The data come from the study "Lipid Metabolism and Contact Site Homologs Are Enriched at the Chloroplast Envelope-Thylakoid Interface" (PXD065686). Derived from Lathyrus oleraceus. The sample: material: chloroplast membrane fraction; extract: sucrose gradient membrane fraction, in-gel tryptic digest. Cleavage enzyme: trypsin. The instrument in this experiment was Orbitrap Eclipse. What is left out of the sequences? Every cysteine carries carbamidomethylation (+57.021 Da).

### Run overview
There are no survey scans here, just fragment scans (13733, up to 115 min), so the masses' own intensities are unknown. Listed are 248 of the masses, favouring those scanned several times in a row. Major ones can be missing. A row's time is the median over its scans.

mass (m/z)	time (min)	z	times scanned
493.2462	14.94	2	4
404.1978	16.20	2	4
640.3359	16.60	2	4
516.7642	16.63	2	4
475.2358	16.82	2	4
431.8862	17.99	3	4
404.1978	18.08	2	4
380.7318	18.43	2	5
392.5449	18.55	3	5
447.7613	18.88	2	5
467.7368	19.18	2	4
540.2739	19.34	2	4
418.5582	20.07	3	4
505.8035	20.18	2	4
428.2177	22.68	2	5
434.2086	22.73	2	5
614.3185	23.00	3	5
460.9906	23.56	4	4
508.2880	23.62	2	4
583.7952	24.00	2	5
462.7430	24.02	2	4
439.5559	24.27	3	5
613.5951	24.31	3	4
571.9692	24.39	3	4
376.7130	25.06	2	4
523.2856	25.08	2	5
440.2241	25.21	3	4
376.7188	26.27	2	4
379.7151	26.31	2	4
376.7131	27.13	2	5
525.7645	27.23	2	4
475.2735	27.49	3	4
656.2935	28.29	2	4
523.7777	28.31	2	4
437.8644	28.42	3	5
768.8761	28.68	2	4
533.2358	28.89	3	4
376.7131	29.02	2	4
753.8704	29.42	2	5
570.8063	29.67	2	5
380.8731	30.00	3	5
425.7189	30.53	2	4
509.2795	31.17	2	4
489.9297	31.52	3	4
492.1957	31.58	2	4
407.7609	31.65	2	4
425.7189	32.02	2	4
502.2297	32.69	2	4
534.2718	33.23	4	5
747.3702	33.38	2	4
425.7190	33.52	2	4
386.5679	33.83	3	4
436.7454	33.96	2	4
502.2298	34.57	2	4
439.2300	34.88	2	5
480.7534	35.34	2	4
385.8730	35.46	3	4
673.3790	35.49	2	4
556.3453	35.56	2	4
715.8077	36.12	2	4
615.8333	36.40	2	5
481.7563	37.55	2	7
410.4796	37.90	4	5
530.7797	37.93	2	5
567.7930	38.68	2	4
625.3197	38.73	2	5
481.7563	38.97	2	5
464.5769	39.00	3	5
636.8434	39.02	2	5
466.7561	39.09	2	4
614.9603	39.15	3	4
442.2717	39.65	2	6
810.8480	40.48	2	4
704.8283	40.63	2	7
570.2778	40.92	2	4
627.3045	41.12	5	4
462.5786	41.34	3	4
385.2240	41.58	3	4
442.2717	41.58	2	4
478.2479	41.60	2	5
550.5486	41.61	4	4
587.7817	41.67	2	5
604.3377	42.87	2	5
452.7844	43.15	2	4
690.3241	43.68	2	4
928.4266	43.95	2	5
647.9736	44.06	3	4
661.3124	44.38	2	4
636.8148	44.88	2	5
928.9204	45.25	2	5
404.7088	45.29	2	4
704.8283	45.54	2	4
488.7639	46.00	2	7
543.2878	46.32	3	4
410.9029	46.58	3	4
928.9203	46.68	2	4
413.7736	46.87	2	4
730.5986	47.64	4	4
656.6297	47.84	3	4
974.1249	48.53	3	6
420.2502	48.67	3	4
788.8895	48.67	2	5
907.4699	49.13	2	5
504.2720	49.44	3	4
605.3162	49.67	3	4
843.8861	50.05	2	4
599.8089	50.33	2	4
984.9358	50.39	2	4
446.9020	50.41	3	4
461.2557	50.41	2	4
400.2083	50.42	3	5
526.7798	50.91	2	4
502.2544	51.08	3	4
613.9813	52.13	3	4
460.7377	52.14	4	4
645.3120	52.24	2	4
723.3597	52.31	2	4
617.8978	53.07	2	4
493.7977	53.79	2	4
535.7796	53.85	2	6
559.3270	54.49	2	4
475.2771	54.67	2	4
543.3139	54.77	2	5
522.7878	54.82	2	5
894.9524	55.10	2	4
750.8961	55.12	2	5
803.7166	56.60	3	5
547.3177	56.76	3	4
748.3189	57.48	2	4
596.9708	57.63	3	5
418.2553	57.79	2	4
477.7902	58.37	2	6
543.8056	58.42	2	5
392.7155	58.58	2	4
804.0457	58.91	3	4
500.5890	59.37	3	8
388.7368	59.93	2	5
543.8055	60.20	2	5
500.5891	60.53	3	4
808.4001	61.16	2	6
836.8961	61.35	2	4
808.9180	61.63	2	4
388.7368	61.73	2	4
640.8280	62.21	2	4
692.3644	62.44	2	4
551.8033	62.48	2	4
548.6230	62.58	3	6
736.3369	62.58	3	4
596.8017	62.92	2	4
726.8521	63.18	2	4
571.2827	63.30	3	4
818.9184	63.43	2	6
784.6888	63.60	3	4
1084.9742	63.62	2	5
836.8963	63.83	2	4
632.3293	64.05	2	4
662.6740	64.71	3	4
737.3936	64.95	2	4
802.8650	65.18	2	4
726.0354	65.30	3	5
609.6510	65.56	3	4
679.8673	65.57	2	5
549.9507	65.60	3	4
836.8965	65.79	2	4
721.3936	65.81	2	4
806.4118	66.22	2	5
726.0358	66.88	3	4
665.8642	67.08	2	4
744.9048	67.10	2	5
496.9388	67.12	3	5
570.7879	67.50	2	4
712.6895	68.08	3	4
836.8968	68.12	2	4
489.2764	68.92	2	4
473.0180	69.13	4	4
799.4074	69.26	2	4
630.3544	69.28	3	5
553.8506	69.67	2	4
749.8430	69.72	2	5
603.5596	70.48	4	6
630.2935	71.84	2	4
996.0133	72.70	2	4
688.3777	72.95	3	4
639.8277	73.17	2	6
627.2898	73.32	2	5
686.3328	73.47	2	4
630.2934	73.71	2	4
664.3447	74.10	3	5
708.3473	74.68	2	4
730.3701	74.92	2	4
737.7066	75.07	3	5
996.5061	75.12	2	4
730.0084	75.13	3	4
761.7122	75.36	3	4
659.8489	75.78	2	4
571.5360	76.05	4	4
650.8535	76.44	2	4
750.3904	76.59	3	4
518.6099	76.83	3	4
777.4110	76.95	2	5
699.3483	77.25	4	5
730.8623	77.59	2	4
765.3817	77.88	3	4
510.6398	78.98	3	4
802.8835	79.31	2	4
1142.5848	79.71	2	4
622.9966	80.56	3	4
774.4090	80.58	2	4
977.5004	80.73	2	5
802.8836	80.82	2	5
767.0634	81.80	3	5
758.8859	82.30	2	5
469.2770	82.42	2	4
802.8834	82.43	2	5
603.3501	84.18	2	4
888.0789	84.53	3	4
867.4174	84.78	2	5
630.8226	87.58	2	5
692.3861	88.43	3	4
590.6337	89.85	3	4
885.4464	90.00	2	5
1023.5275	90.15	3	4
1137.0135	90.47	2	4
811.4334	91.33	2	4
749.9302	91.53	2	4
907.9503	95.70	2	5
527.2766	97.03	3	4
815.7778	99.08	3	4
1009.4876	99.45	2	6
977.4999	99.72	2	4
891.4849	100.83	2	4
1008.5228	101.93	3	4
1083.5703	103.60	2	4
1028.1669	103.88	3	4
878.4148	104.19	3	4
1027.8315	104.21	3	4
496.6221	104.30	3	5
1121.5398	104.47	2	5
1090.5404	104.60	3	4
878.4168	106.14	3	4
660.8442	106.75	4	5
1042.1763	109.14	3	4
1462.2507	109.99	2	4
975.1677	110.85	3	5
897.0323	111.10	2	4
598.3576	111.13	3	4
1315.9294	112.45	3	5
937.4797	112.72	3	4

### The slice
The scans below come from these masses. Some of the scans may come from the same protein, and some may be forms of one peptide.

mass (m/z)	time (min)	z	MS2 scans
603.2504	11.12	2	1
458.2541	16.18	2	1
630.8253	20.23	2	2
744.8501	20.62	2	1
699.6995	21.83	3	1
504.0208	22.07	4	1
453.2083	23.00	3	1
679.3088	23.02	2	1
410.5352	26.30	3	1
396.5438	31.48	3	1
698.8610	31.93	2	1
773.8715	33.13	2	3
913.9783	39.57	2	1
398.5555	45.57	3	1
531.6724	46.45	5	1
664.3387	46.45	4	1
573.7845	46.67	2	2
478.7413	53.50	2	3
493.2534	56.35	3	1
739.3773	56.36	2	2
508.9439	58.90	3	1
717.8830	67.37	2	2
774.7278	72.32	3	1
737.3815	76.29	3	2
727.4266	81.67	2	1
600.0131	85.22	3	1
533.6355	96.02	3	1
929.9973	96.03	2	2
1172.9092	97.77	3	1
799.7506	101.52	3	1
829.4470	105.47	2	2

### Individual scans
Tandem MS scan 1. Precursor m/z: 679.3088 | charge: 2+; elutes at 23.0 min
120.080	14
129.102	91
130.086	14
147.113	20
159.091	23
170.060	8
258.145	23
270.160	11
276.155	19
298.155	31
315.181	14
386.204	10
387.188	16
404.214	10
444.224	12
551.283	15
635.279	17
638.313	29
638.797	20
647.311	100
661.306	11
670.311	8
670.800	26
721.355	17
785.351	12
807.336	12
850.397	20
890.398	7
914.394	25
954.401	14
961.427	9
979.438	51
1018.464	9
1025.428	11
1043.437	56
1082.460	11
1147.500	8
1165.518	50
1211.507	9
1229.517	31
Rank 1: KWEEM[Oxidation]SFQEK
Chance of being right: 99%
Protein: Transmembrane protein (KIW84_042992, A0A9D4XG29)
Peak labels: 120.080 (imm(F)), 129.102 (y1-H2O), 130.086 (y1-NH3), 147.113 (y1), 159.091 (imm(W)), 258.145 (y2-H2O), 276.155 (y2), 298.155 (b2-NH3), 315.181 (b2), 386.204 (y3-H2O), 387.188 (y3-NH3), 404.214 (y3), 444.224 (b3), 551.283 (y4), 638.313 (y5), 647.311 (precursor-CH4SO 2+), 670.800 (precursor-NH3 2+), 721.355 (y6-CH4SO), 785.351 (y6), 807.336 (b6), 850.397 (y7-CH4SO), 914.394 (y7), 954.401 (b7), 979.438 (y8-CH4SO), 1018.464 (b8-CH4SO), 1025.428 (y8-H2O), 1043.437 (y8), 1082.460 (b8), 1147.500 (b9-CH4SO), 1165.518 (y9-CH4SO), 1211.507 (b9), 1229.517 (y9)

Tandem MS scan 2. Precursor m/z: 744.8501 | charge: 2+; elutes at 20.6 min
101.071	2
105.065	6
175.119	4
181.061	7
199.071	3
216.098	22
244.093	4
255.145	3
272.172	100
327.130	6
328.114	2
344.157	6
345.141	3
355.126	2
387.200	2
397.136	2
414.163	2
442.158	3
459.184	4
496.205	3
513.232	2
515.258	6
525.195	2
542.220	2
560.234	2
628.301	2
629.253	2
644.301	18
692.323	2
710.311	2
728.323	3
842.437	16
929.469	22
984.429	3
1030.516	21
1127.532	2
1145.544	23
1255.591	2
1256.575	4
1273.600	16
Rank 1: SQQDTSVVEQDPR
Chance of being right: 99%
Protein: Large ribosomal subunit protein uL13c (KIW84_044098, A0A9D4XGX6)
Peak labels: 101.071 (imm(Q)), 175.119 (y1), 199.071 (b2-NH3), 216.098 (b2), 244.093 (int QD), 255.145 (y2-NH3), 272.172 (y2), 327.130 (b3-NH3), 344.157 (b3), 345.141 (int QDT), 387.200 (y3), 442.158 (b4-NH3), 459.184 (b4), 515.258 (y4), 542.220 (b5-H2O), 560.234 (b5), 628.301 (y11-H2O 2+), 629.253 (b6-H2O), 644.301 (y5), 692.323 (y12-H2O 2+), 728.323 (b7-H2O), 842.437 (y7), 929.469 (y8), 1030.516 (y9), 1127.532 (y10-H2O), 1145.544 (y10), 1255.591 (y11-H2O), 1256.575 (y11-NH3), 1273.600 (y11)

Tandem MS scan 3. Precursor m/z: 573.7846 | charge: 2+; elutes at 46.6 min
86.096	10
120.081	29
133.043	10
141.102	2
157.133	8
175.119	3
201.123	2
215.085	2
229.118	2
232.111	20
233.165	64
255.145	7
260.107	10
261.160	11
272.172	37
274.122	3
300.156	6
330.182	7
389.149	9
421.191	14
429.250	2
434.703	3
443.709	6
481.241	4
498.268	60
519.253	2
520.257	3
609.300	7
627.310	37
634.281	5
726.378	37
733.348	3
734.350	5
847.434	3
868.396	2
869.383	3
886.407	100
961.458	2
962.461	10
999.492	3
Rank 1: FICVEPEPR
Chance of being right: 99%
Protein: Large ribosomal subunit protein uL13c (KIW84_044098, A0A9D4XGX6)
Peak labels: 86.096 (imm(L/I)), 120.081 (imm(F)), 133.043 (imm(C(cam))), 175.119 (y1), 201.123 (int VE-CO), 229.118 (int VE), 232.111 (int CV-CO), 233.165 (a2), 255.145 (y2-NH3), 260.107 (int CV), 261.160 (b2), 272.172 (y2), 274.122 (int IC), 389.149 (int CVE), 421.191 (b3), 434.703 (y7-H2O 2+), 443.709 (y7 2+), 481.241 (y4-NH3), 498.268 (y4), 520.257 (b4), 609.300 (y5-H2O), 627.310 (y5), 726.378 (y6), 868.396 (y7-H2O), 869.383 (y7-NH3), 886.407 (y7), 999.492 (y8)
Likely co-fragmented peptide: AIDLVDEAGSR (2+), giving 300.156 (b3), 519.253 (y5), 634.281 (y6), 733.348 (y7), 961.458 (y9)

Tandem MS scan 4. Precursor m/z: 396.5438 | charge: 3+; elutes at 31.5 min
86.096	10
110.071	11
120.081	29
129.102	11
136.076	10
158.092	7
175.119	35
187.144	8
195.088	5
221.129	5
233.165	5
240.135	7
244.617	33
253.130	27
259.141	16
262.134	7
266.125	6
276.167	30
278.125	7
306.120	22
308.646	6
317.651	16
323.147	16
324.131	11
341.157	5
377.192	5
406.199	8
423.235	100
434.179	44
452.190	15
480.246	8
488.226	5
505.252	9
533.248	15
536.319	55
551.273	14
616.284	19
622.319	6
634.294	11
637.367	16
Rank 1: EGHQVTLFTR
Chance of being right: 99%
Protein: Chloroplast stem-loop binding protein of 41 kDa b (KIW84_030679, A0A9D4XT18)
Peak labels: 86.096 (imm(L/I)), 110.071 (imm(H)), 120.081 (imm(F)), 158.092 (y1-NH3), 175.119 (y1), 195.088 (int GH), 259.141 (y2-NH3), 266.125 (int HQ), 276.167 (y2), 306.120 (b3-H2O), 317.651 (b6-H2O 2+), 323.147 (int GHQ), 324.131 (b3), 423.235 (y3), 434.179 (b4-H2O), 452.190 (b4), 533.248 (b5-H2O), 536.319 (y4), 634.294 (b6-H2O), 637.367 (y5)

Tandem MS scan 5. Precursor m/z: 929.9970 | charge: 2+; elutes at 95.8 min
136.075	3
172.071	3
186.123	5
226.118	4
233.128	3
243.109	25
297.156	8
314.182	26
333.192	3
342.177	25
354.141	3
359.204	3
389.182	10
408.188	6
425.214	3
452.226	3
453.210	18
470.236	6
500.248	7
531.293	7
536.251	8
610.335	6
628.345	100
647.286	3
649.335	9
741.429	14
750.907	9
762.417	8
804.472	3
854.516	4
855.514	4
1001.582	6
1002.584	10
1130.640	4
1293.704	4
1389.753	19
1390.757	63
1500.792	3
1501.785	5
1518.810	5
Rank 1: AGNVQPYQFILPPTWK
Chance of being right: 99%
Protein: PsbP domain-containing protein 6 (KIW84_032724, A0A9D4XYQ7)
Peak labels: 136.075 (imm(Y)), 172.071 (int GN), 226.118 (int QP), 243.109 (b3), 314.182 (a4), 333.192 (y2), 342.177 (b4), 389.182 (int QPY), 452.226 (b5-H2O), 453.210 (b5-NH3), 470.236 (b5), 531.293 (y4), 536.251 (int PYQF), 610.335 (y5-H2O), 628.345 (y5), 649.335 (int PYQFI), 741.429 (y6), 762.417 (int PYQFIL), 854.516 (y7), 855.514 (y7 13C), 1001.582 (y8), 1389.753 (y11), 1500.792 (y12-NH3), 1501.785 (y12-NH3 13C)

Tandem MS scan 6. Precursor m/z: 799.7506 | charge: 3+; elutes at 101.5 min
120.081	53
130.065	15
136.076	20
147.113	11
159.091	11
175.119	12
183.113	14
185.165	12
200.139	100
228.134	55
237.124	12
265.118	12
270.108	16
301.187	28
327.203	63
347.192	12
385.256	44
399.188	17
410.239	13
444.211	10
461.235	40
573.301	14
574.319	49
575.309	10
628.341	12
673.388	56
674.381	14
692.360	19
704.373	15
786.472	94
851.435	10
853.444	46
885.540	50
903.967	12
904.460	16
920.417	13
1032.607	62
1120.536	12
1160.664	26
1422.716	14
Rank 1: NLVTYTPSVDM[Oxidation]GAFVIVINAEK
Chance of being right: 99%
Protein: Large ribosomal subunit protein uL13c (KIW84_044098, A0A9D4XGX6)
Peak labels: 120.081 (imm(F)), 136.076 (imm(Y)), 147.113 (y1), 200.139 (a2), 228.134 (b2), 237.124 (int TY-CO), 265.118 (int TY), 327.203 (b3), 347.192 (y3), 399.188 (int PSVD), 410.239 (b4-H2O), 444.211 (y4-NH3), 461.235 (y4), 573.301 (b5-H2O), 574.319 (y5), 673.388 (y6), 692.360 (b6), 786.472 (y7), 853.444 (y16 2+), 885.540 (y8), 903.967 (y17 2+), 1032.607 (y9), 1160.664 (y11), 1422.716 (y13)

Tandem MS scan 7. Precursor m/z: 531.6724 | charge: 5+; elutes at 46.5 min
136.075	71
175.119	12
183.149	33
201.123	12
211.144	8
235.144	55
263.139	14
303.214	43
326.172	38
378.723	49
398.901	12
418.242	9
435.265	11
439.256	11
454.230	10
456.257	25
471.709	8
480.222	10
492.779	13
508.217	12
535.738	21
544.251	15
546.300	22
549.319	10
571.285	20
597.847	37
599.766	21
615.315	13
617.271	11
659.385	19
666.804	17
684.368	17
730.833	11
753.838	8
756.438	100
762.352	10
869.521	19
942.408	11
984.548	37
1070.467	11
Rank 1: VYSGPEHPHEAQQPIDLPLQDKR
Chance of being right: 99%
Protein: Large ribosomal subunit protein uL13c (KIW84_044098, A0A9D4XGX6)
Peak labels: 136.075 (imm(Y)), 175.119 (y1), 183.149 (int PI-CO), 211.144 (int PI), 235.144 (a2), 263.139 (b2), 303.214 (y2), 326.172 (int PID), 378.723 (y6 2+), 398.901 (y10 3+), 418.242 (y3), 435.265 (y7 2+), 439.256 (int PIDL), 454.230 (int QPID), 492.779 (y8 2+), 546.300 (y4), 549.319 (y9 2+), 597.847 (y10 2+), 659.385 (y5), 666.804 (b12 2+), 730.833 (b13 2+), 756.438 (y6), 869.521 (y7), 984.548 (y8)

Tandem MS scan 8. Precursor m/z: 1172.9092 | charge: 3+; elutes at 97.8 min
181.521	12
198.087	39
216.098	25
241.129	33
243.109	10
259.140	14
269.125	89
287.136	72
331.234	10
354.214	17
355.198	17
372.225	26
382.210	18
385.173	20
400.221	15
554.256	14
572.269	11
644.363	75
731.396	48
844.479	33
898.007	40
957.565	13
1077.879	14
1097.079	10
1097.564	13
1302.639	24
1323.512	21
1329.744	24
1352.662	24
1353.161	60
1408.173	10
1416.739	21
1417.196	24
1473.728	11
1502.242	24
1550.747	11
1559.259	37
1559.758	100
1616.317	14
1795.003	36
Rank 1: GGTAINGLQ[Deamidated]TCSYCTHPPLASPFQILSPSEAIK
Chance of being right: 40%
Close rivals: GGTAIN[Deamidated]GLQTCSYCTHPPLASPFQILSPSEAIK - 25%; something else - 35%
Positional isomers that this scan does not fully resolve.
Protein: Photosynthetic NDH subunit of subcomplex B 2, chloroplastic (KIW84_032995, A0A9D4XZ08), if the peptide is right
Peak labels for the leading candidate: 198.087 (b3-H2O), 216.098 (b3), 259.140 (a4), 269.125 (b4-H2O), 287.136 (b4), 331.234 (y3), 372.225 (a5), 382.210 (b5-H2O), 385.173 (int PSEA), 400.221 (b5), 554.256 (b7-NH3), 644.363 (y6), 731.396 (y7), 844.479 (y8), 898.007 (y17 2+), 957.565 (y9), 1097.079 (y20 2+), 1329.744 (y12), 1352.662 (y24 2+), 1353.161 (y24 2+ 13C), 1408.173 (y25-H2O 2+), 1417.196 (y25 2+), 1473.728 (y26 2+), 1502.242 (y27 2+), 1550.747 (y28-NH3 2+), 1559.259 (y28 2+), 1559.758 (y28 2+ 13C), 1795.003 (y17)

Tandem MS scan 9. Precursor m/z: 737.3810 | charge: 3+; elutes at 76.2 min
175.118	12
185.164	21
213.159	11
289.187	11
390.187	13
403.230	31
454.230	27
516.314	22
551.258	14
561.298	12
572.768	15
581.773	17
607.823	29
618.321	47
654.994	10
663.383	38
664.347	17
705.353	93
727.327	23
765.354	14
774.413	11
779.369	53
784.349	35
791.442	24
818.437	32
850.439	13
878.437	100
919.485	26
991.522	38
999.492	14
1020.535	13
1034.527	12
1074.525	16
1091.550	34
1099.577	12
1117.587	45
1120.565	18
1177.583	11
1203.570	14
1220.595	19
Rank 1: VLPN[Deamidated]GAISADGPPTTLSGTGIDR
Chance of being right: 85%
Close rivals: something else - 15%
Protein: Protein TOC75, chloroplastic (TOC75, Q43715)
Peak labels: 175.118 (y1), 185.164 (a2), 213.159 (b2), 403.230 (y3), 454.230 (int PN[Deamidated]GAI), 561.298 (y5), 607.823 (y12 2+), 618.321 (y6), 705.353 (y7), 818.437 (y8), 919.485 (y9), 999.492 (y21 2+), 1020.535 (y10), 1099.577 (y11-H2O), 1117.587 (y11)

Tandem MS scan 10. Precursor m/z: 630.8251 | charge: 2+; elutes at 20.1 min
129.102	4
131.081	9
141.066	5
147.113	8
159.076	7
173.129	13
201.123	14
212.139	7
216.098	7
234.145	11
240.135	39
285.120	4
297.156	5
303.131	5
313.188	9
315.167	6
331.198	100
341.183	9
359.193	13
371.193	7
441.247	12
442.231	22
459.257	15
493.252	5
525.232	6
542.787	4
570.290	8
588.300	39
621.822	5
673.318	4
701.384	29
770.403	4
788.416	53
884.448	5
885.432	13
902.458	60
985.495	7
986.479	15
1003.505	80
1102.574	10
Rank 1: GTVTNSIEQPSK
Chance of being right: 99%
Protein: Transmembrane protein (KIW84_042992, A0A9D4XG29)
Peak labels: 129.102 (y1-H2O), 131.081 (a2), 141.066 (b2-H2O), 147.113 (y1), 159.076 (b2), 173.129 (int TV-CO), 201.123 (int TV), 216.098 (int TN), 234.145 (y2), 240.135 (b3-H2O), 285.120 (int TNS-H2O), 297.156 (int VTN-H2O), 303.131 (int TNS), 313.188 (y3-H2O), 315.167 (int VTN), 331.198 (y3), 341.183 (b4-H2O), 359.193 (b4), 371.193 (int IEQ), 441.247 (y4-H2O), 442.231 (y4-NH3), 459.257 (y4), 493.252 (y9-H2O 2+), 542.787 (y10-H2O 2+), 570.290 (y5-H2O), 588.300 (y5), 621.822 (precursor-H2O 2+), 701.384 (y6), 770.403 (y7-H2O), 788.416 (y7), 884.448 (y8-H2O), 885.432 (y8-NH3), 902.458 (y8), 985.495 (y9-H2O), 986.479 (y9-NH3), 1003.505 (y9), 1102.574 (y10)

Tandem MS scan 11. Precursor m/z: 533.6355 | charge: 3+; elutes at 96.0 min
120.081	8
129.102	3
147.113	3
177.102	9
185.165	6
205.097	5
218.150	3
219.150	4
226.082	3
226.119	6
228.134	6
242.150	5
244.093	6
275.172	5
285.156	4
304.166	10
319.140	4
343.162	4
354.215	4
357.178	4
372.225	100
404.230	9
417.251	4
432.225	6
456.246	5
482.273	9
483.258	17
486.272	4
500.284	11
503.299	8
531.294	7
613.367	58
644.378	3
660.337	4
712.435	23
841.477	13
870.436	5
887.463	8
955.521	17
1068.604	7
Rank 1: GGIGFVLNEVLQPGAK
Chance of being right: 99%
Protein: Photosynthetic NDH subunit of subcomplex B 2, chloroplastic (KIW84_032995, A0A9D4XZ08)
Peak labels: 120.081 (imm(F)), 129.102 (y1-H2O), 147.113 (y1), 177.102 (int GF-CO), 205.097 (int GF), 218.150 (y2), 226.082 (int NE-H2O), 226.119 (int QP), 228.134 (b3), 242.150 (int LQ), 244.093 (int NE), 275.172 (y3), 285.156 (b4), 304.166 (int GFV), 343.162 (int NEV), 354.215 (y4-H2O), 357.178 (int LNE), 372.225 (y4), 404.230 (a5), 417.251 (int IGFV), 432.225 (b5), 456.246 (int VLNE), 483.258 (y5-NH3), 500.284 (y5), 503.299 (a6), 531.294 (b6), 613.367 (y6), 644.378 (b7), 712.435 (y7), 841.477 (y8), 870.436 (b9-NH3), 887.463 (b9), 955.521 (y9), 1068.604 (y10)

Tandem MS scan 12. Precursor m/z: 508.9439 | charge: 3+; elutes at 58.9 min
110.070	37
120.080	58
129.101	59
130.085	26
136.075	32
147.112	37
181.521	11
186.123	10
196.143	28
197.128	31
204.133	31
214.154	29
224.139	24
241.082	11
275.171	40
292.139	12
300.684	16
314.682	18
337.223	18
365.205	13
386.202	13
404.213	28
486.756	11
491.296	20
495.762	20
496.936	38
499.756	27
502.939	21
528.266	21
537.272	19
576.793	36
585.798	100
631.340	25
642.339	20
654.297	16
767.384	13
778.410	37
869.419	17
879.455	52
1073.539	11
Rank 1: QLLPGHTFNIEAGK
Chance of being right: 99%
Protein: Protein TOC75, chloroplastic (TOC75, Q43715)
Peak labels: 110.070 (imm(H)), 120.080 (imm(F)), 129.101 (y1-H2O), 130.085 (y1-NH3), 147.112 (y1), 186.123 (y2-H2O), 204.133 (y2), 214.154 (a2), 224.139 (b2-H2O), 275.171 (y3), 292.139 (int PGH), 314.682 (b6-H2O 2+), 337.223 (b3-H2O), 365.205 (b7-H2O 2+), 386.202 (y4-H2O), 404.213 (y4), 491.296 (b5-H2O), 495.762 (b9-H2O 2+), 499.756 (y9-H2O 2+), 502.939 (precursor-H2O 3+), 528.266 (y10-H2O 2+), 537.272 (y10 2+), 576.793 (y11-H2O 2+), 585.798 (y11 2+), 631.340 (y6), 642.339 (y12 2+), 654.297 (int PGHTFN), 778.410 (y7), 879.455 (y8), 1073.539 (y10)

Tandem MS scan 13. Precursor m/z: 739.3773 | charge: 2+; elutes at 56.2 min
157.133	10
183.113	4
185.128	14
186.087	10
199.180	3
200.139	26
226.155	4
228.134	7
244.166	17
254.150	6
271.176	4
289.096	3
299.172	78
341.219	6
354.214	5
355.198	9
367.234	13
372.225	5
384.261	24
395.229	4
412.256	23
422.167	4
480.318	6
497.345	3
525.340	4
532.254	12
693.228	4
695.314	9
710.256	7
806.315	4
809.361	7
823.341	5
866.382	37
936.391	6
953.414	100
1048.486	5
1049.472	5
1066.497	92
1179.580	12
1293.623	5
Rank 1: IANILSGNYCQPK
Chance of being right: 99%
Protein: PsbP domain-containing protein 6 (KIW84_032724, A0A9D4XYQ7)
Peak labels: 157.133 (a2), 185.128 (b2), 186.087 (int AN), 200.139 (int NI-CO), 226.155 (y2-H2O), 228.134 (int NI), 244.166 (y2), 271.176 (a3), 289.096 (int CQ), 299.172 (b3), 341.219 (int NIL), 354.214 (y3-H2O), 355.198 (y3-NH3), 372.225 (y3), 384.261 (a4), 395.229 (b4-NH3), 412.256 (b4), 422.167 (int SGNY), 497.345 (a5), 525.340 (b5), 532.254 (y4), 695.314 (y5), 809.361 (y6), 866.382 (y7), 936.391 (y8-NH3), 953.414 (y8), 1048.486 (y9-H2O), 1049.472 (y9-NH3), 1066.497 (y9), 1179.580 (y10), 1293.623 (y11)

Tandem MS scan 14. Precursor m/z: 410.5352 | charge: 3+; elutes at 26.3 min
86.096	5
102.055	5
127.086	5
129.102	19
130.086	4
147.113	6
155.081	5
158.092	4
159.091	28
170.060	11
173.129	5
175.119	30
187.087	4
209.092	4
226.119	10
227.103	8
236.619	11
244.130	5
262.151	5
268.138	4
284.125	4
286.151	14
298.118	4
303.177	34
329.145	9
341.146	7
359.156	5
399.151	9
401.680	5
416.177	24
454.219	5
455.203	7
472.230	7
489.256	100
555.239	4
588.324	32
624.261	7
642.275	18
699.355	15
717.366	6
Rank 1: DKDGPEVWQR
Chance of being right: 98%
Protein: PsbQ-like protein 3, chloroplastic (KIW84_054141, A0A9D5AHS7)
Peak labels: 102.055 (imm(E)), 127.086 (int GP-CO), 155.081 (int GP), 158.092 (y1-NH3), 159.091 (imm(W)), 175.119 (y1), 226.119 (b2-H2O), 227.103 (b2-NH3), 236.619 (y3-NH3 2+), 244.130 (b2), 284.125 (int GPE), 286.151 (y2-NH3), 303.177 (y2), 341.146 (b3-H2O), 359.156 (b3), 399.151 (b4-NH3), 416.177 (b4), 455.203 (b8-H2O 2+), 472.230 (y3-NH3), 489.256 (y3), 588.324 (y4), 624.261 (b6-H2O), 642.275 (b6), 699.355 (y5-H2O), 717.366 (y5)

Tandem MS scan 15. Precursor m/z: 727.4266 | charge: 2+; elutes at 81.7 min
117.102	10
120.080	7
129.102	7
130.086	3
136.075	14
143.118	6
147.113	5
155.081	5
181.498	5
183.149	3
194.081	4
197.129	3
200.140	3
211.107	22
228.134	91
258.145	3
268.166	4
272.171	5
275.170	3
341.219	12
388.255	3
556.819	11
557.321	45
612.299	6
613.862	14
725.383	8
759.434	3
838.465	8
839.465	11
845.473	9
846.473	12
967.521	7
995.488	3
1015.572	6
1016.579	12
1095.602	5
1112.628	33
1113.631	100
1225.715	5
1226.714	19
Rank 1: unassigned
A peptide near this m/z would explain some peaks: VQLPGLSQELLQK (2+), giving 147.113 (y1), 228.134 (b2), 275.170 (y2), 341.219 (b3), 388.255 (y3), 845.473 (y7), 1015.572 (y9), 1112.628 (y10), 1225.715 (y11)

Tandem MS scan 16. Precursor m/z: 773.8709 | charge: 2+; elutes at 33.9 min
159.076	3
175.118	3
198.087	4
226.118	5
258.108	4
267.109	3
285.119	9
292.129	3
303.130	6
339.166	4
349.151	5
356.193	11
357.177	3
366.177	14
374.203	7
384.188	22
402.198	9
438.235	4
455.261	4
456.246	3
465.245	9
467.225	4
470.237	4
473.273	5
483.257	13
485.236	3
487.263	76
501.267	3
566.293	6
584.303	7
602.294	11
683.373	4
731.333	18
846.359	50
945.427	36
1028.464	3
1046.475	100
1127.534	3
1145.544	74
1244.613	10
Rank 1: no peptide assigned

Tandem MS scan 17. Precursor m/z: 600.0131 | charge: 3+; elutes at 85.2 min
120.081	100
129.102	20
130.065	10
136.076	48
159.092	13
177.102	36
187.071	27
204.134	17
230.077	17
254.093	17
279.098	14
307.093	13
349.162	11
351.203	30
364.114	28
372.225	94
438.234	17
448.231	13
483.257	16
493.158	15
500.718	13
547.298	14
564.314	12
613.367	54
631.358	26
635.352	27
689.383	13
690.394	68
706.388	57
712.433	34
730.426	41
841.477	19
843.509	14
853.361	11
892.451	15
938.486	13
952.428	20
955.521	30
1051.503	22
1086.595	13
Relative to scan 11, the neutral mass is about 199.13 Da heavier. Shared peaks include that scan's y4, y6, y7, y8 and y9. Moved by the same mass: scan 11's b5 to 631.358 (b7 here), b6 to 730.426 (b8 here), b7 to 843.509 (b9 here), b9 to 1086.595 (b11 here).
Rank 1: AKGGIGFVLNEVLQPGAK
Chance of being right: 90%
Protein: Photosynthetic NDH subunit of subcomplex B 2, chloroplastic (KIW84_032995, A0A9D4XZ08)
Peak labels: 120.081 (b3-H2O 2+), 129.102 (y1-H2O), 372.225 (y4), 483.257 (y5-NH3), 613.367 (y6), 631.358 (b7), 712.433 (y7), 730.426 (b8), 841.477 (y8), 843.509 (b9), 938.486 (y9-NH3), 955.521 (y9), 1086.595 (b11)

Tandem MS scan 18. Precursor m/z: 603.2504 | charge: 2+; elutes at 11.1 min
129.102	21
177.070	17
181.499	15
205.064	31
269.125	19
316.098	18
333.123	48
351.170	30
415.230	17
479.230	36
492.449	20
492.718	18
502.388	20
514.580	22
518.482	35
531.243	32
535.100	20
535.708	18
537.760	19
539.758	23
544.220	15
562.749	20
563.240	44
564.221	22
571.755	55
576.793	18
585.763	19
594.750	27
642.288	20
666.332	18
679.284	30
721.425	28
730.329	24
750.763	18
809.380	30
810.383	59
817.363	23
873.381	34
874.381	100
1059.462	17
Rank 1: M[Oxidation]GQGSSYGAGM[Oxidation]K
Chance of being right: 90%
Protein: Protein TOC75, chloroplastic (TOC75, Q43715)
Peak labels: 129.102 (y1-H2O), 177.070 (a2), 205.064 (b2), 269.125 (b3-CH4SO), 316.098 (b3-NH3), 333.123 (b3), 351.170 (y3), 415.230 (y5-CH4SO), 479.230 (y5), 642.288 (y6), 809.380 (y9-CH4SO), 873.381 (y9)

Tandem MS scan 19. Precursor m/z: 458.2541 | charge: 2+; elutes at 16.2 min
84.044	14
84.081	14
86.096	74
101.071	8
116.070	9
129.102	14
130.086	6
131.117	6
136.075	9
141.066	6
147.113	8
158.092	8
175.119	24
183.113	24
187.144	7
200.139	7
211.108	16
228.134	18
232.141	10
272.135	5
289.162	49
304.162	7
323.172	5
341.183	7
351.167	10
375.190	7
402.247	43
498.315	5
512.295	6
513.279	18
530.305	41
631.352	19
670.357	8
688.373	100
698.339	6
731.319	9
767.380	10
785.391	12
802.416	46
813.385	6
Rank 1: LNGTQIGGR
Chance of being right: 99%
Protein: Small ribosomal subunit protein cS22 (KIW84_055717, A0A9D4WWD3)
Peak labels: 84.044 (imm(Q-NH3)), 86.096 (imm(L/I)), 101.071 (imm(Q)), 158.092 (y1-NH3), 175.119 (y1), 200.139 (a2), 211.108 (b2-NH3), 228.134 (b2), 232.141 (y2), 272.135 (y3-NH3), 289.162 (y3), 402.247 (y4), 513.279 (y5-NH3), 530.305 (y5), 631.352 (y6), 670.357 (y7-H2O), 688.373 (y7), 785.391 (y8-NH3), 802.416 (y8)

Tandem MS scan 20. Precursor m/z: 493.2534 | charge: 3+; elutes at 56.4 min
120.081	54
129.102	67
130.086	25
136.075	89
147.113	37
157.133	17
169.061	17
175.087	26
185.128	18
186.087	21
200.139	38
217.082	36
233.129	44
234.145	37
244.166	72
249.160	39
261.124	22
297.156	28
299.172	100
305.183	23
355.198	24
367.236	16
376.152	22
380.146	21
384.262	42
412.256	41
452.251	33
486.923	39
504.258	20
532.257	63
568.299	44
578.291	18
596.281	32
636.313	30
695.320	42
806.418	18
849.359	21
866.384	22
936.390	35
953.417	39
Same neutral mass as scan 13, at another charge and at about the same time. Recurring here: scan 13's b2, b3, b4, y2, y4, y5, y7 and y8.
Rank 1: IANILSGNYCQPK
Chance of being right: 99%
Protein: PsbP domain-containing protein 6 (KIW84_032724, A0A9D4XYQ7)
Peak labels: 129.102 (y1-H2O), 130.086 (y1-NH3), 136.075 (imm(Y)), 147.113 (y1), 157.133 (a2), 185.128 (b2), 186.087 (int AN), 244.166 (y2), 299.172 (b3), 355.198 (y3-NH3), 384.262 (a4), 412.256 (b4), 532.257 (y4), 695.320 (y5), 849.359 (y7-NH3), 866.384 (y7), 936.390 (y8-NH3), 953.417 (y8)

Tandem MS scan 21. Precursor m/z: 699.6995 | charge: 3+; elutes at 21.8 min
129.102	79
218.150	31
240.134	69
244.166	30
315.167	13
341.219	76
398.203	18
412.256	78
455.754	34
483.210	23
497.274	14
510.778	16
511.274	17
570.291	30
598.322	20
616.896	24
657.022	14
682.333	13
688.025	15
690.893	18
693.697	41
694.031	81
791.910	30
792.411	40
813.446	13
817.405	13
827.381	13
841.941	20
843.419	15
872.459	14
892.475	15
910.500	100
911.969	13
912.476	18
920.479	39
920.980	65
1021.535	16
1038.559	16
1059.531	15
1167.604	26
Rank 1: EKGTVTNSIEQPSKADAPPK
Chance of being right: 99%
Protein: Transmembrane protein (KIW84_042992, A0A9D4XG29)
Peak labels: 129.102 (y1-H2O), 240.134 (b2-H2O), 244.166 (y2), 315.167 (b3), 341.219 (y3), 398.203 (b4-H2O), 412.256 (y4), 455.754 (y9 2+), 497.274 (b5-H2O), 510.778 (y10-H2O 2+), 511.274 (y10-NH3 2+), 570.291 (int PSKADA), 598.322 (y6), 693.697 (precursor-H2O 3+), 694.031 (precursor-NH3 3+), 791.910 (y15 2+), 792.411 (y15 2+ 13C), 813.446 (y8), 817.405 (b8), 843.419 (b16 2+), 910.500 (y9), 911.969 (y18-NH3 2+), 912.476 (b9-H2O), 920.479 (y18 2+), 920.980 (y18 2+ 13C), 1021.535 (y10-NH3), 1038.559 (y10), 1059.531 (b10), 1167.604 (y11)

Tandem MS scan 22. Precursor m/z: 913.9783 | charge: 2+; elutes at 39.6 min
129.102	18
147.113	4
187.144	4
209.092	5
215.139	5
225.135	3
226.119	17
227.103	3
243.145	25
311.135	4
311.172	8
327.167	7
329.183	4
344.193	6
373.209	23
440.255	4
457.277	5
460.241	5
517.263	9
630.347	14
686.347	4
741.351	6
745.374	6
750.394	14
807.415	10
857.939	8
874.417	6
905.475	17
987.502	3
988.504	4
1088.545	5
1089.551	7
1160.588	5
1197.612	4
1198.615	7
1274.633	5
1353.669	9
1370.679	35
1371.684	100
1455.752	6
Rank 1: LTNKPNATIEDIGSPEK
Chance of being right: 99%
Protein: PsbP domain-containing protein 6 (KIW84_032724, A0A9D4XYQ7)
Peak labels: 129.102 (y1-H2O), 147.113 (y1), 187.144 (a2), 215.139 (b2), 311.172 (b3-H2O), 329.183 (b3), 344.193 (int TNK), 373.209 (y3), 440.255 (b4-NH3), 457.277 (b4), 460.241 (y4), 517.263 (y5), 630.347 (y6), 745.374 (y7), 874.417 (y8), 905.475 (precursor-NH3 2+), 987.502 (y9), 988.504 (y9 13C), 1088.545 (y10), 1197.612 (b11), 1370.679 (y13)

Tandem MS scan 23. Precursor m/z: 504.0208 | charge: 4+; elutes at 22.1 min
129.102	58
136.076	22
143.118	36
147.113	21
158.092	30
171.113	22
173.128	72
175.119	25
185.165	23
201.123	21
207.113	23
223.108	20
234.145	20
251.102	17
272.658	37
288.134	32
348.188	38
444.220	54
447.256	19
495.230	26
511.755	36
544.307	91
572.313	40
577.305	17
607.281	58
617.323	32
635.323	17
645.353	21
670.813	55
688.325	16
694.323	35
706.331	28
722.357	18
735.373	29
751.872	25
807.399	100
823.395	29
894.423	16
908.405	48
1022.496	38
Rank 1: NAVILKDDKGQGETPVNSK
Chance of being right: 90%
Protein: Translation initiation factor IF-2, chloroplastic (KIW84_010146, A0A9D4YJ53)
Peak labels: 129.102 (y1-H2O), 147.113 (y1), 158.092 (a2), 234.145 (y2), 272.658 (y5 2+), 348.188 (y3), 447.256 (y4), 544.307 (y5), 645.353 (y6), 751.872 (y14 2+)

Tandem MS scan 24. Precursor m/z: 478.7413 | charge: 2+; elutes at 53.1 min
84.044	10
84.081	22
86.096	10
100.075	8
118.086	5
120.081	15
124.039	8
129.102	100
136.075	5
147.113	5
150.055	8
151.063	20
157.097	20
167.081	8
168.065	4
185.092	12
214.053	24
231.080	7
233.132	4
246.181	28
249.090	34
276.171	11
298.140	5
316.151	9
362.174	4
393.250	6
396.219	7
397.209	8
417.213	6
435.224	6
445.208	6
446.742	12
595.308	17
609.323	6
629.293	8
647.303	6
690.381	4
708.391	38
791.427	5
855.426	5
Rank 1: TM[Oxidation]LDSFKV
Chance of being right: 99%
Protein: PsbP domain-containing protein 6 (KIW84_032724, A0A9D4XYQ7)
Peak labels: 84.081 (imm(K-NH3)), 86.096 (imm(L/I)), 100.075 (y1-H2O), 118.086 (y1), 120.081 (imm(F)), 185.092 (b2-CH4SO), 231.080 (b2-H2O), 246.181 (y2), 249.090 (b2), 298.140 (int LDS-H2O), 316.151 (int LDS), 362.174 (b3), 393.250 (y3), 446.742 (precursor-CH4SO 2+), 595.308 (y5), 647.303 (b6-CH4SO), 690.381 (y6-H2O), 708.391 (y6), 791.427 (y7-CH4SO), 855.426 (y7)

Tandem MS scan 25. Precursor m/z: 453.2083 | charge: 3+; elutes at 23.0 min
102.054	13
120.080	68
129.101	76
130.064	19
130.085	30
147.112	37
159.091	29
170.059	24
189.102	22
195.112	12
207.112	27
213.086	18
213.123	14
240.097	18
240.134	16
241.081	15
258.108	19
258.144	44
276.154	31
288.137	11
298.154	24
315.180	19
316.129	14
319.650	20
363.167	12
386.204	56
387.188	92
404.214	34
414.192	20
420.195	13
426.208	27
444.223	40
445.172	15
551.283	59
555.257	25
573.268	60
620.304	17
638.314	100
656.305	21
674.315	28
Same neutral mass as scan 1, at another charge and at about the same time. The peaks in common include that scan's b2, b3, y1, y2, y3, y4 and y5.
Rank 1: KWEEM[Oxidation]SFQEK
Chance of being right: 99%
Protein: Transmembrane protein (KIW84_042992, A0A9D4XG29)
Peak labels: 102.054 (imm(E)), 120.080 (imm(F)), 129.101 (y1-H2O), 130.085 (y1-NH3), 147.112 (y1), 159.091 (imm(W)), 240.097 (int QE-H2O), 258.108 (int QE), 258.144 (y2-H2O), 276.154 (y2), 298.154 (b2-NH3), 315.180 (b2), 316.129 (int WE), 363.167 (int SFQ), 386.204 (y3-H2O), 387.188 (y3-NH3), 404.214 (y3), 426.208 (b3-H2O), 444.223 (b3), 445.172 (int WEE), 551.283 (y4), 555.257 (b4-H2O), 573.268 (b4), 620.304 (y5-H2O), 638.314 (y5), 656.305 (b5-CH4SO)

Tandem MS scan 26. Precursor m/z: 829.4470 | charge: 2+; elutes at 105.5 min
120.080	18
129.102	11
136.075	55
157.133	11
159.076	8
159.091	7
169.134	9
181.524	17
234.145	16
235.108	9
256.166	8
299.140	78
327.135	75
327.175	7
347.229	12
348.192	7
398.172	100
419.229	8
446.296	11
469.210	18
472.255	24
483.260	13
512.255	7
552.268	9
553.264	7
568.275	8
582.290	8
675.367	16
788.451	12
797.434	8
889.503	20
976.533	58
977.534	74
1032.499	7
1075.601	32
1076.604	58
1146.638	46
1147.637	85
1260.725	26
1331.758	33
Rank 1: unassigned
A peptide near this m/z would explain some peaks: YYAIAVSTLNDVLSK (2+), giving 234.145 (y2), 327.135 (b2), 347.229 (y3), 398.172 (b3), 446.296 (y4), 582.290 (b5), 675.367 (y6), 788.451 (y7), 889.503 (y8), 976.533 (y9), 1075.601 (y10), 1146.638 (y11)

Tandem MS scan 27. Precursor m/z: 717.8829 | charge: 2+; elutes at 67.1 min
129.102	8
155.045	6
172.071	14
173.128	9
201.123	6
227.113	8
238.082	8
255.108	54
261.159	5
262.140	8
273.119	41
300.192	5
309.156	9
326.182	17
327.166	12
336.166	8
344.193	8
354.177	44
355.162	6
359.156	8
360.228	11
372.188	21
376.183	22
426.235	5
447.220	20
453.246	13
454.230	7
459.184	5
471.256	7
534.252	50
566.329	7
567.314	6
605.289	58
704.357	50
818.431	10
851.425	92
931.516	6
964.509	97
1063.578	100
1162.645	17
Rank 1: GNTVVLFVASANDK
Chance of being right: 99%
Protein: PsbP domain-containing protein 6 (KIW84_032724, A0A9D4XYQ7)
Peak labels: 129.102 (y1-H2O), 155.045 (b2-NH3), 172.071 (b2), 173.128 (int TV-CO), 201.123 (int TV), 255.108 (b3-H2O), 261.159 (int LF), 262.140 (y2), 273.119 (b3), 300.192 (int TVV), 344.193 (a4), 354.177 (b4-H2O), 355.162 (b4-NH3), 359.156 (y3-NH3), 360.228 (int VLF), 372.188 (b4), 376.183 (y3), 447.220 (y4), 453.246 (b5-H2O), 454.230 (b5-NH3), 471.256 (b5), 534.252 (y5), 566.329 (b6-H2O), 567.314 (b6-NH3), 605.289 (y6), 704.357 (y7), 851.425 (y8), 964.509 (y9), 1063.578 (y10), 1162.645 (y11)

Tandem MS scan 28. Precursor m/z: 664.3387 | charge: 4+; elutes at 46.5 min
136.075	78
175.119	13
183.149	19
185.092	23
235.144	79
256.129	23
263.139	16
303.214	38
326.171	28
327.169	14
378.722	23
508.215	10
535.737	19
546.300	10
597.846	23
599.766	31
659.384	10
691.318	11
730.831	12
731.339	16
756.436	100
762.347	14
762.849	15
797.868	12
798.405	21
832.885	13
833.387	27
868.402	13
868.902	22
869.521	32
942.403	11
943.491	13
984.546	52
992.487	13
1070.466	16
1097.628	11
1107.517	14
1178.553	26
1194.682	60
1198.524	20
Same neutral mass as scan 7, at another charge and at about the same time. Recurring here: scan 7's y2, y4, y5, y6, y6 2+, y7, y8 and y10 2+.
Rank 1: VYSGPEHPHEAQQPIDLPLQDKR
Chance of being right: 90%
Protein: Large ribosomal subunit protein uL13c (KIW84_044098, A0A9D4XGX6)
Peak labels: 136.075 (imm(Y)), 175.119 (y1), 235.144 (a2), 263.139 (b2), 303.214 (y2), 326.171 (int PID), 378.722 (y6 2+), 546.300 (y4), 597.846 (y10 2+), 659.384 (y5), 691.318 (int PHEAQQ), 730.831 (b13 2+), 731.339 (b13 2+ 13C), 756.436 (y6), 869.521 (y7), 984.546 (y8), 1097.628 (y9), 1194.682 (y10)

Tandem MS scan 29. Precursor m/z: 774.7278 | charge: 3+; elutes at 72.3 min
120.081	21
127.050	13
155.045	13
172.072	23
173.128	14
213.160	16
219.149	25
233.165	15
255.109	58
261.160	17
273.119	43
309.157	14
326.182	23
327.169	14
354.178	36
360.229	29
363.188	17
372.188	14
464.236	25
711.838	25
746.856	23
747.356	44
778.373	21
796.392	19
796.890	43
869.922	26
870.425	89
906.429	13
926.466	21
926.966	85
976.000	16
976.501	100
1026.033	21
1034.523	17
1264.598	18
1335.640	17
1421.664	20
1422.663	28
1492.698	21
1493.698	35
Compared with scan 27, the neutral mass is about 887.41 Da heavier. The peaks in common include scan 27's b2, b3 and b4. Shifted by that mass: that scan's y5 to 1421.664 (y12 here), y6 to 1492.698 (y13 here).
Rank 1: GNTVVLFVASANDKQWQTSEK
Chance of being right: 99%
Protein: PsbP domain-containing protein 6 (KIW84_032724, A0A9D4XYQ7)
Peak labels: 120.081 (imm(F)), 155.045 (b2-NH3), 172.072 (b2), 255.109 (b3-H2O), 273.119 (b3), 354.178 (b4-H2O), 360.229 (int VLF), 363.188 (y3), 372.188 (b4), 464.236 (y4), 746.856 (y13 2+), 778.373 (y6), 796.392 (y14 2+), 869.922 (y15 2+), 906.429 (y7), 926.466 (y16 2+), 976.000 (y17 2+), 1034.523 (y8), 1421.664 (y12), 1422.663 (y12 13C), 1492.698 (y13), 1493.698 (y13 13C)

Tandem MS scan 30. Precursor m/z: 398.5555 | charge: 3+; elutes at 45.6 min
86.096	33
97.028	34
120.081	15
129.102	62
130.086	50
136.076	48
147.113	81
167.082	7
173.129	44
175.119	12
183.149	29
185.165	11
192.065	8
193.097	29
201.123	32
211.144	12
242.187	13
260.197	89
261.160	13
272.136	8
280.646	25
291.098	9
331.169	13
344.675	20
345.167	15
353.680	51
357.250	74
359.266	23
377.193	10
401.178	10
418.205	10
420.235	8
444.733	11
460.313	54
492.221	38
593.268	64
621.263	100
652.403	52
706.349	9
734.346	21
Rank 1: GYRDELTVLK
Chance of being right: 99%
Protein: Uncharacterized protein (KIW84_014266, A0A9D5BMM8)
Peak labels: 86.096 (imm(L/I)), 129.102 (y1-H2O), 130.086 (y1-NH3), 136.076 (imm(Y)), 147.113 (y1), 173.129 (int TV-CO), 193.097 (a2), 201.123 (int TV), 242.187 (y2-H2O), 260.197 (y2), 272.136 (int RD), 359.266 (y3), 377.193 (b3), 401.178 (int RDE), 418.205 (b7 2+), 460.313 (y4), 492.221 (b4), 593.268 (a5), 621.263 (b5), 706.349 (a6), 734.346 (b6)

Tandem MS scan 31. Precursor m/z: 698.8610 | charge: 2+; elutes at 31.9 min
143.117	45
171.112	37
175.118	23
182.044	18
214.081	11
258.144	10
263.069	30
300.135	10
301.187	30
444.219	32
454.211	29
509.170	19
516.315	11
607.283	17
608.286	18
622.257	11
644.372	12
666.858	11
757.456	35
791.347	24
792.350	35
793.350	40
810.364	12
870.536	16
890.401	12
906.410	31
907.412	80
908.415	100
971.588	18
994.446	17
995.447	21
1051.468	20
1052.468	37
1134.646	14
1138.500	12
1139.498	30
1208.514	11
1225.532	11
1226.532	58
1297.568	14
Rank 1: DM[Oxidation]YTIIQSKPGK
Chance of being right: 99%
Protein: PsbQ-like protein 3, chloroplastic (KIW84_054141, A0A9D5AHS7)
Peak labels: 263.069 (b2), 301.187 (y3), 509.170 (b4-H2O), 516.315 (y5), 622.257 (b5-H2O), 644.372 (y6), 666.858 (precursor-CH4SO 2+), 757.456 (y7), 870.536 (y8), 971.588 (y9), 1134.646 (y10)

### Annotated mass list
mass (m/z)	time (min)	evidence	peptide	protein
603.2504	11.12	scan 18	M[Oxidation]GQGSSYGAGM[Oxidation]K	TOC75
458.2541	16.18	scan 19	LNGTQIGGR	Small ribosomal subunit protein cS22 (A0A9D4WWD3)
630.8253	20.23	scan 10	GTVTNSIEQPSK	Transmembrane protein (A0A9D4XG29)
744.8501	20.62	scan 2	SQQDTSVVEQDPR	Large ribosomal subunit protein uL13c (A0A9D4XGX6)
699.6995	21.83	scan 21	EKGTVTNSIEQPSKADAPPK	Transmembrane protein (A0A9D4XG29)
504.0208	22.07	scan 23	NAVILKDDKGQGETPVNSK	Translation initiation factor IF-2, chloroplastic (A0A9D4YJ53)
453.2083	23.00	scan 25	KWEEM[Oxidation]SFQEK	Transmembrane protein (A0A9D4XG29)
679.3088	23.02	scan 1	KWEEM[Oxidation]SFQEK	Transmembrane protein (A0A9D4XG29)
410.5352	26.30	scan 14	DKDGPEVWQR	PsbQ-like protein 3, chloroplastic (A0A9D5AHS7)
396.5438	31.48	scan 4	EGHQVTLFTR	Chloroplast stem-loop binding protein of 41 kDa b (A0A9D4XT18)
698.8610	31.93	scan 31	DM[Oxidation]YTIIQSKPGK	PsbQ-like protein 3, chloroplastic (A0A9D5AHS7)
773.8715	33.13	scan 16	unknown	-
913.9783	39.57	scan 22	LTNKPNATIEDIGSPEK	PsbP domain-containing protein 6 (A0A9D4XYQ7)
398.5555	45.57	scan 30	GYRDELTVLK	Uncharacterized protein (A0A9D5BMM8)
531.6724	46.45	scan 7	VYSGPEHPHEAQQPIDLPLQDKR	Large ribosomal subunit protein uL13c (A0A9D4XGX6)
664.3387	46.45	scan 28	VYSGPEHPHEAQQPIDLPLQDKR	Large ribosomal subunit protein uL13c (A0A9D4XGX6)
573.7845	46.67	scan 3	FICVEPEPR	Large ribosomal subunit protein uL13c (A0A9D4XGX6)
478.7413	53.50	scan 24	TM[Oxidation]LDSFKV	PsbP domain-containing protein 6 (A0A9D4XYQ7)
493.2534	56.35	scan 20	IANILSGNYCQPK	PsbP domain-containing protein 6 (A0A9D4XYQ7)
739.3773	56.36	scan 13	IANILSGNYCQPK	PsbP domain-containing protein 6 (A0A9D4XYQ7)
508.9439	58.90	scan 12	QLLPGHTFNIEAGK	TOC75
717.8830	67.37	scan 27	GNTVVLFVASANDK	PsbP domain-containing protein 6 (A0A9D4XYQ7)
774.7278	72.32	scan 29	GNTVVLFVASANDKQWQTSEK	PsbP domain-containing protein 6 (A0A9D4XYQ7)
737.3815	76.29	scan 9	VLPN[Deamidated]GAISADGPPTTLSGTGIDR	TOC75
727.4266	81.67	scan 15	unknown	-
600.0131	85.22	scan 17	AKGGIGFVLNEVLQPGAK	Photosynthetic NDH subunit of subcomplex B 2, chloroplastic (A0A9D4XZ08)
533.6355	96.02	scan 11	GGIGFVLNEVLQPGAK	Photosynthetic NDH subunit of subcomplex B 2, chloroplastic (A0A9D4XZ08)
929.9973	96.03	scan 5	AGNVQPYQFILPPTWK	PsbP domain-containing protein 6 (A0A9D4XYQ7)
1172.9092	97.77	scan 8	GGTAINGLQ[Deamidated]TCSYCTHPPLASPFQILSPSEAIK (only a guess)	Photosynthetic NDH subunit of subcomplex B 2, chloroplastic (A0A9D4XZ08), if the peptide is right
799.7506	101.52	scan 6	NLVTYTPSVDM[Oxidation]GAFVIVINAEK	Large ribosomal subunit protein uL13c (A0A9D4XGX6)
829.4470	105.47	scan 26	unknown	-

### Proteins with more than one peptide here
- Scans 1, 10, 21 and 25: 3 peptides of Transmembrane protein (KIW84_042992, A0A9D4XG29). These scans cover residues 97-126 of its 184 residues.
- Scans 2, 3, 6, 7 and 28: 4 peptides of Large ribosomal subunit protein uL13c (KIW84_044098, A0A9D4XGX6). These scans cover residues 60-81, 131-152 and 215-237 of its 242 residues.
- Scans 5, 13, 20, 22, 24, 27 and 29: 6 peptides of PsbP domain-containing protein 6 (KIW84_032724, A0A9D4XYQ7). These scans cover residues 102-117, 121-133, 161-177, 233-253 and 257-264 of its 264 residues.
- Scans 9, 12 and 18: 3 peptides of Protein TOC75, chloroplastic (TOC75, Q43715). These scans cover residues 388-401, 595-617 and 771-782 of its 809 residues.
- Scans 11 and 17: 2 peptides of Photosynthetic NDH subunit of subcomplex B 2, chloroplastic (KIW84_032995, A0A9D4XZ08). These scans cover residues 103-120 of its 355 residues. Scan 8 may belong here too.
- Scans 14 and 31: 2 peptides of PsbQ-like protein 3, chloroplastic (KIW84_054141, A0A9D5AHS7). These scans cover residues 117-128 and 153-162 of its 177 residues.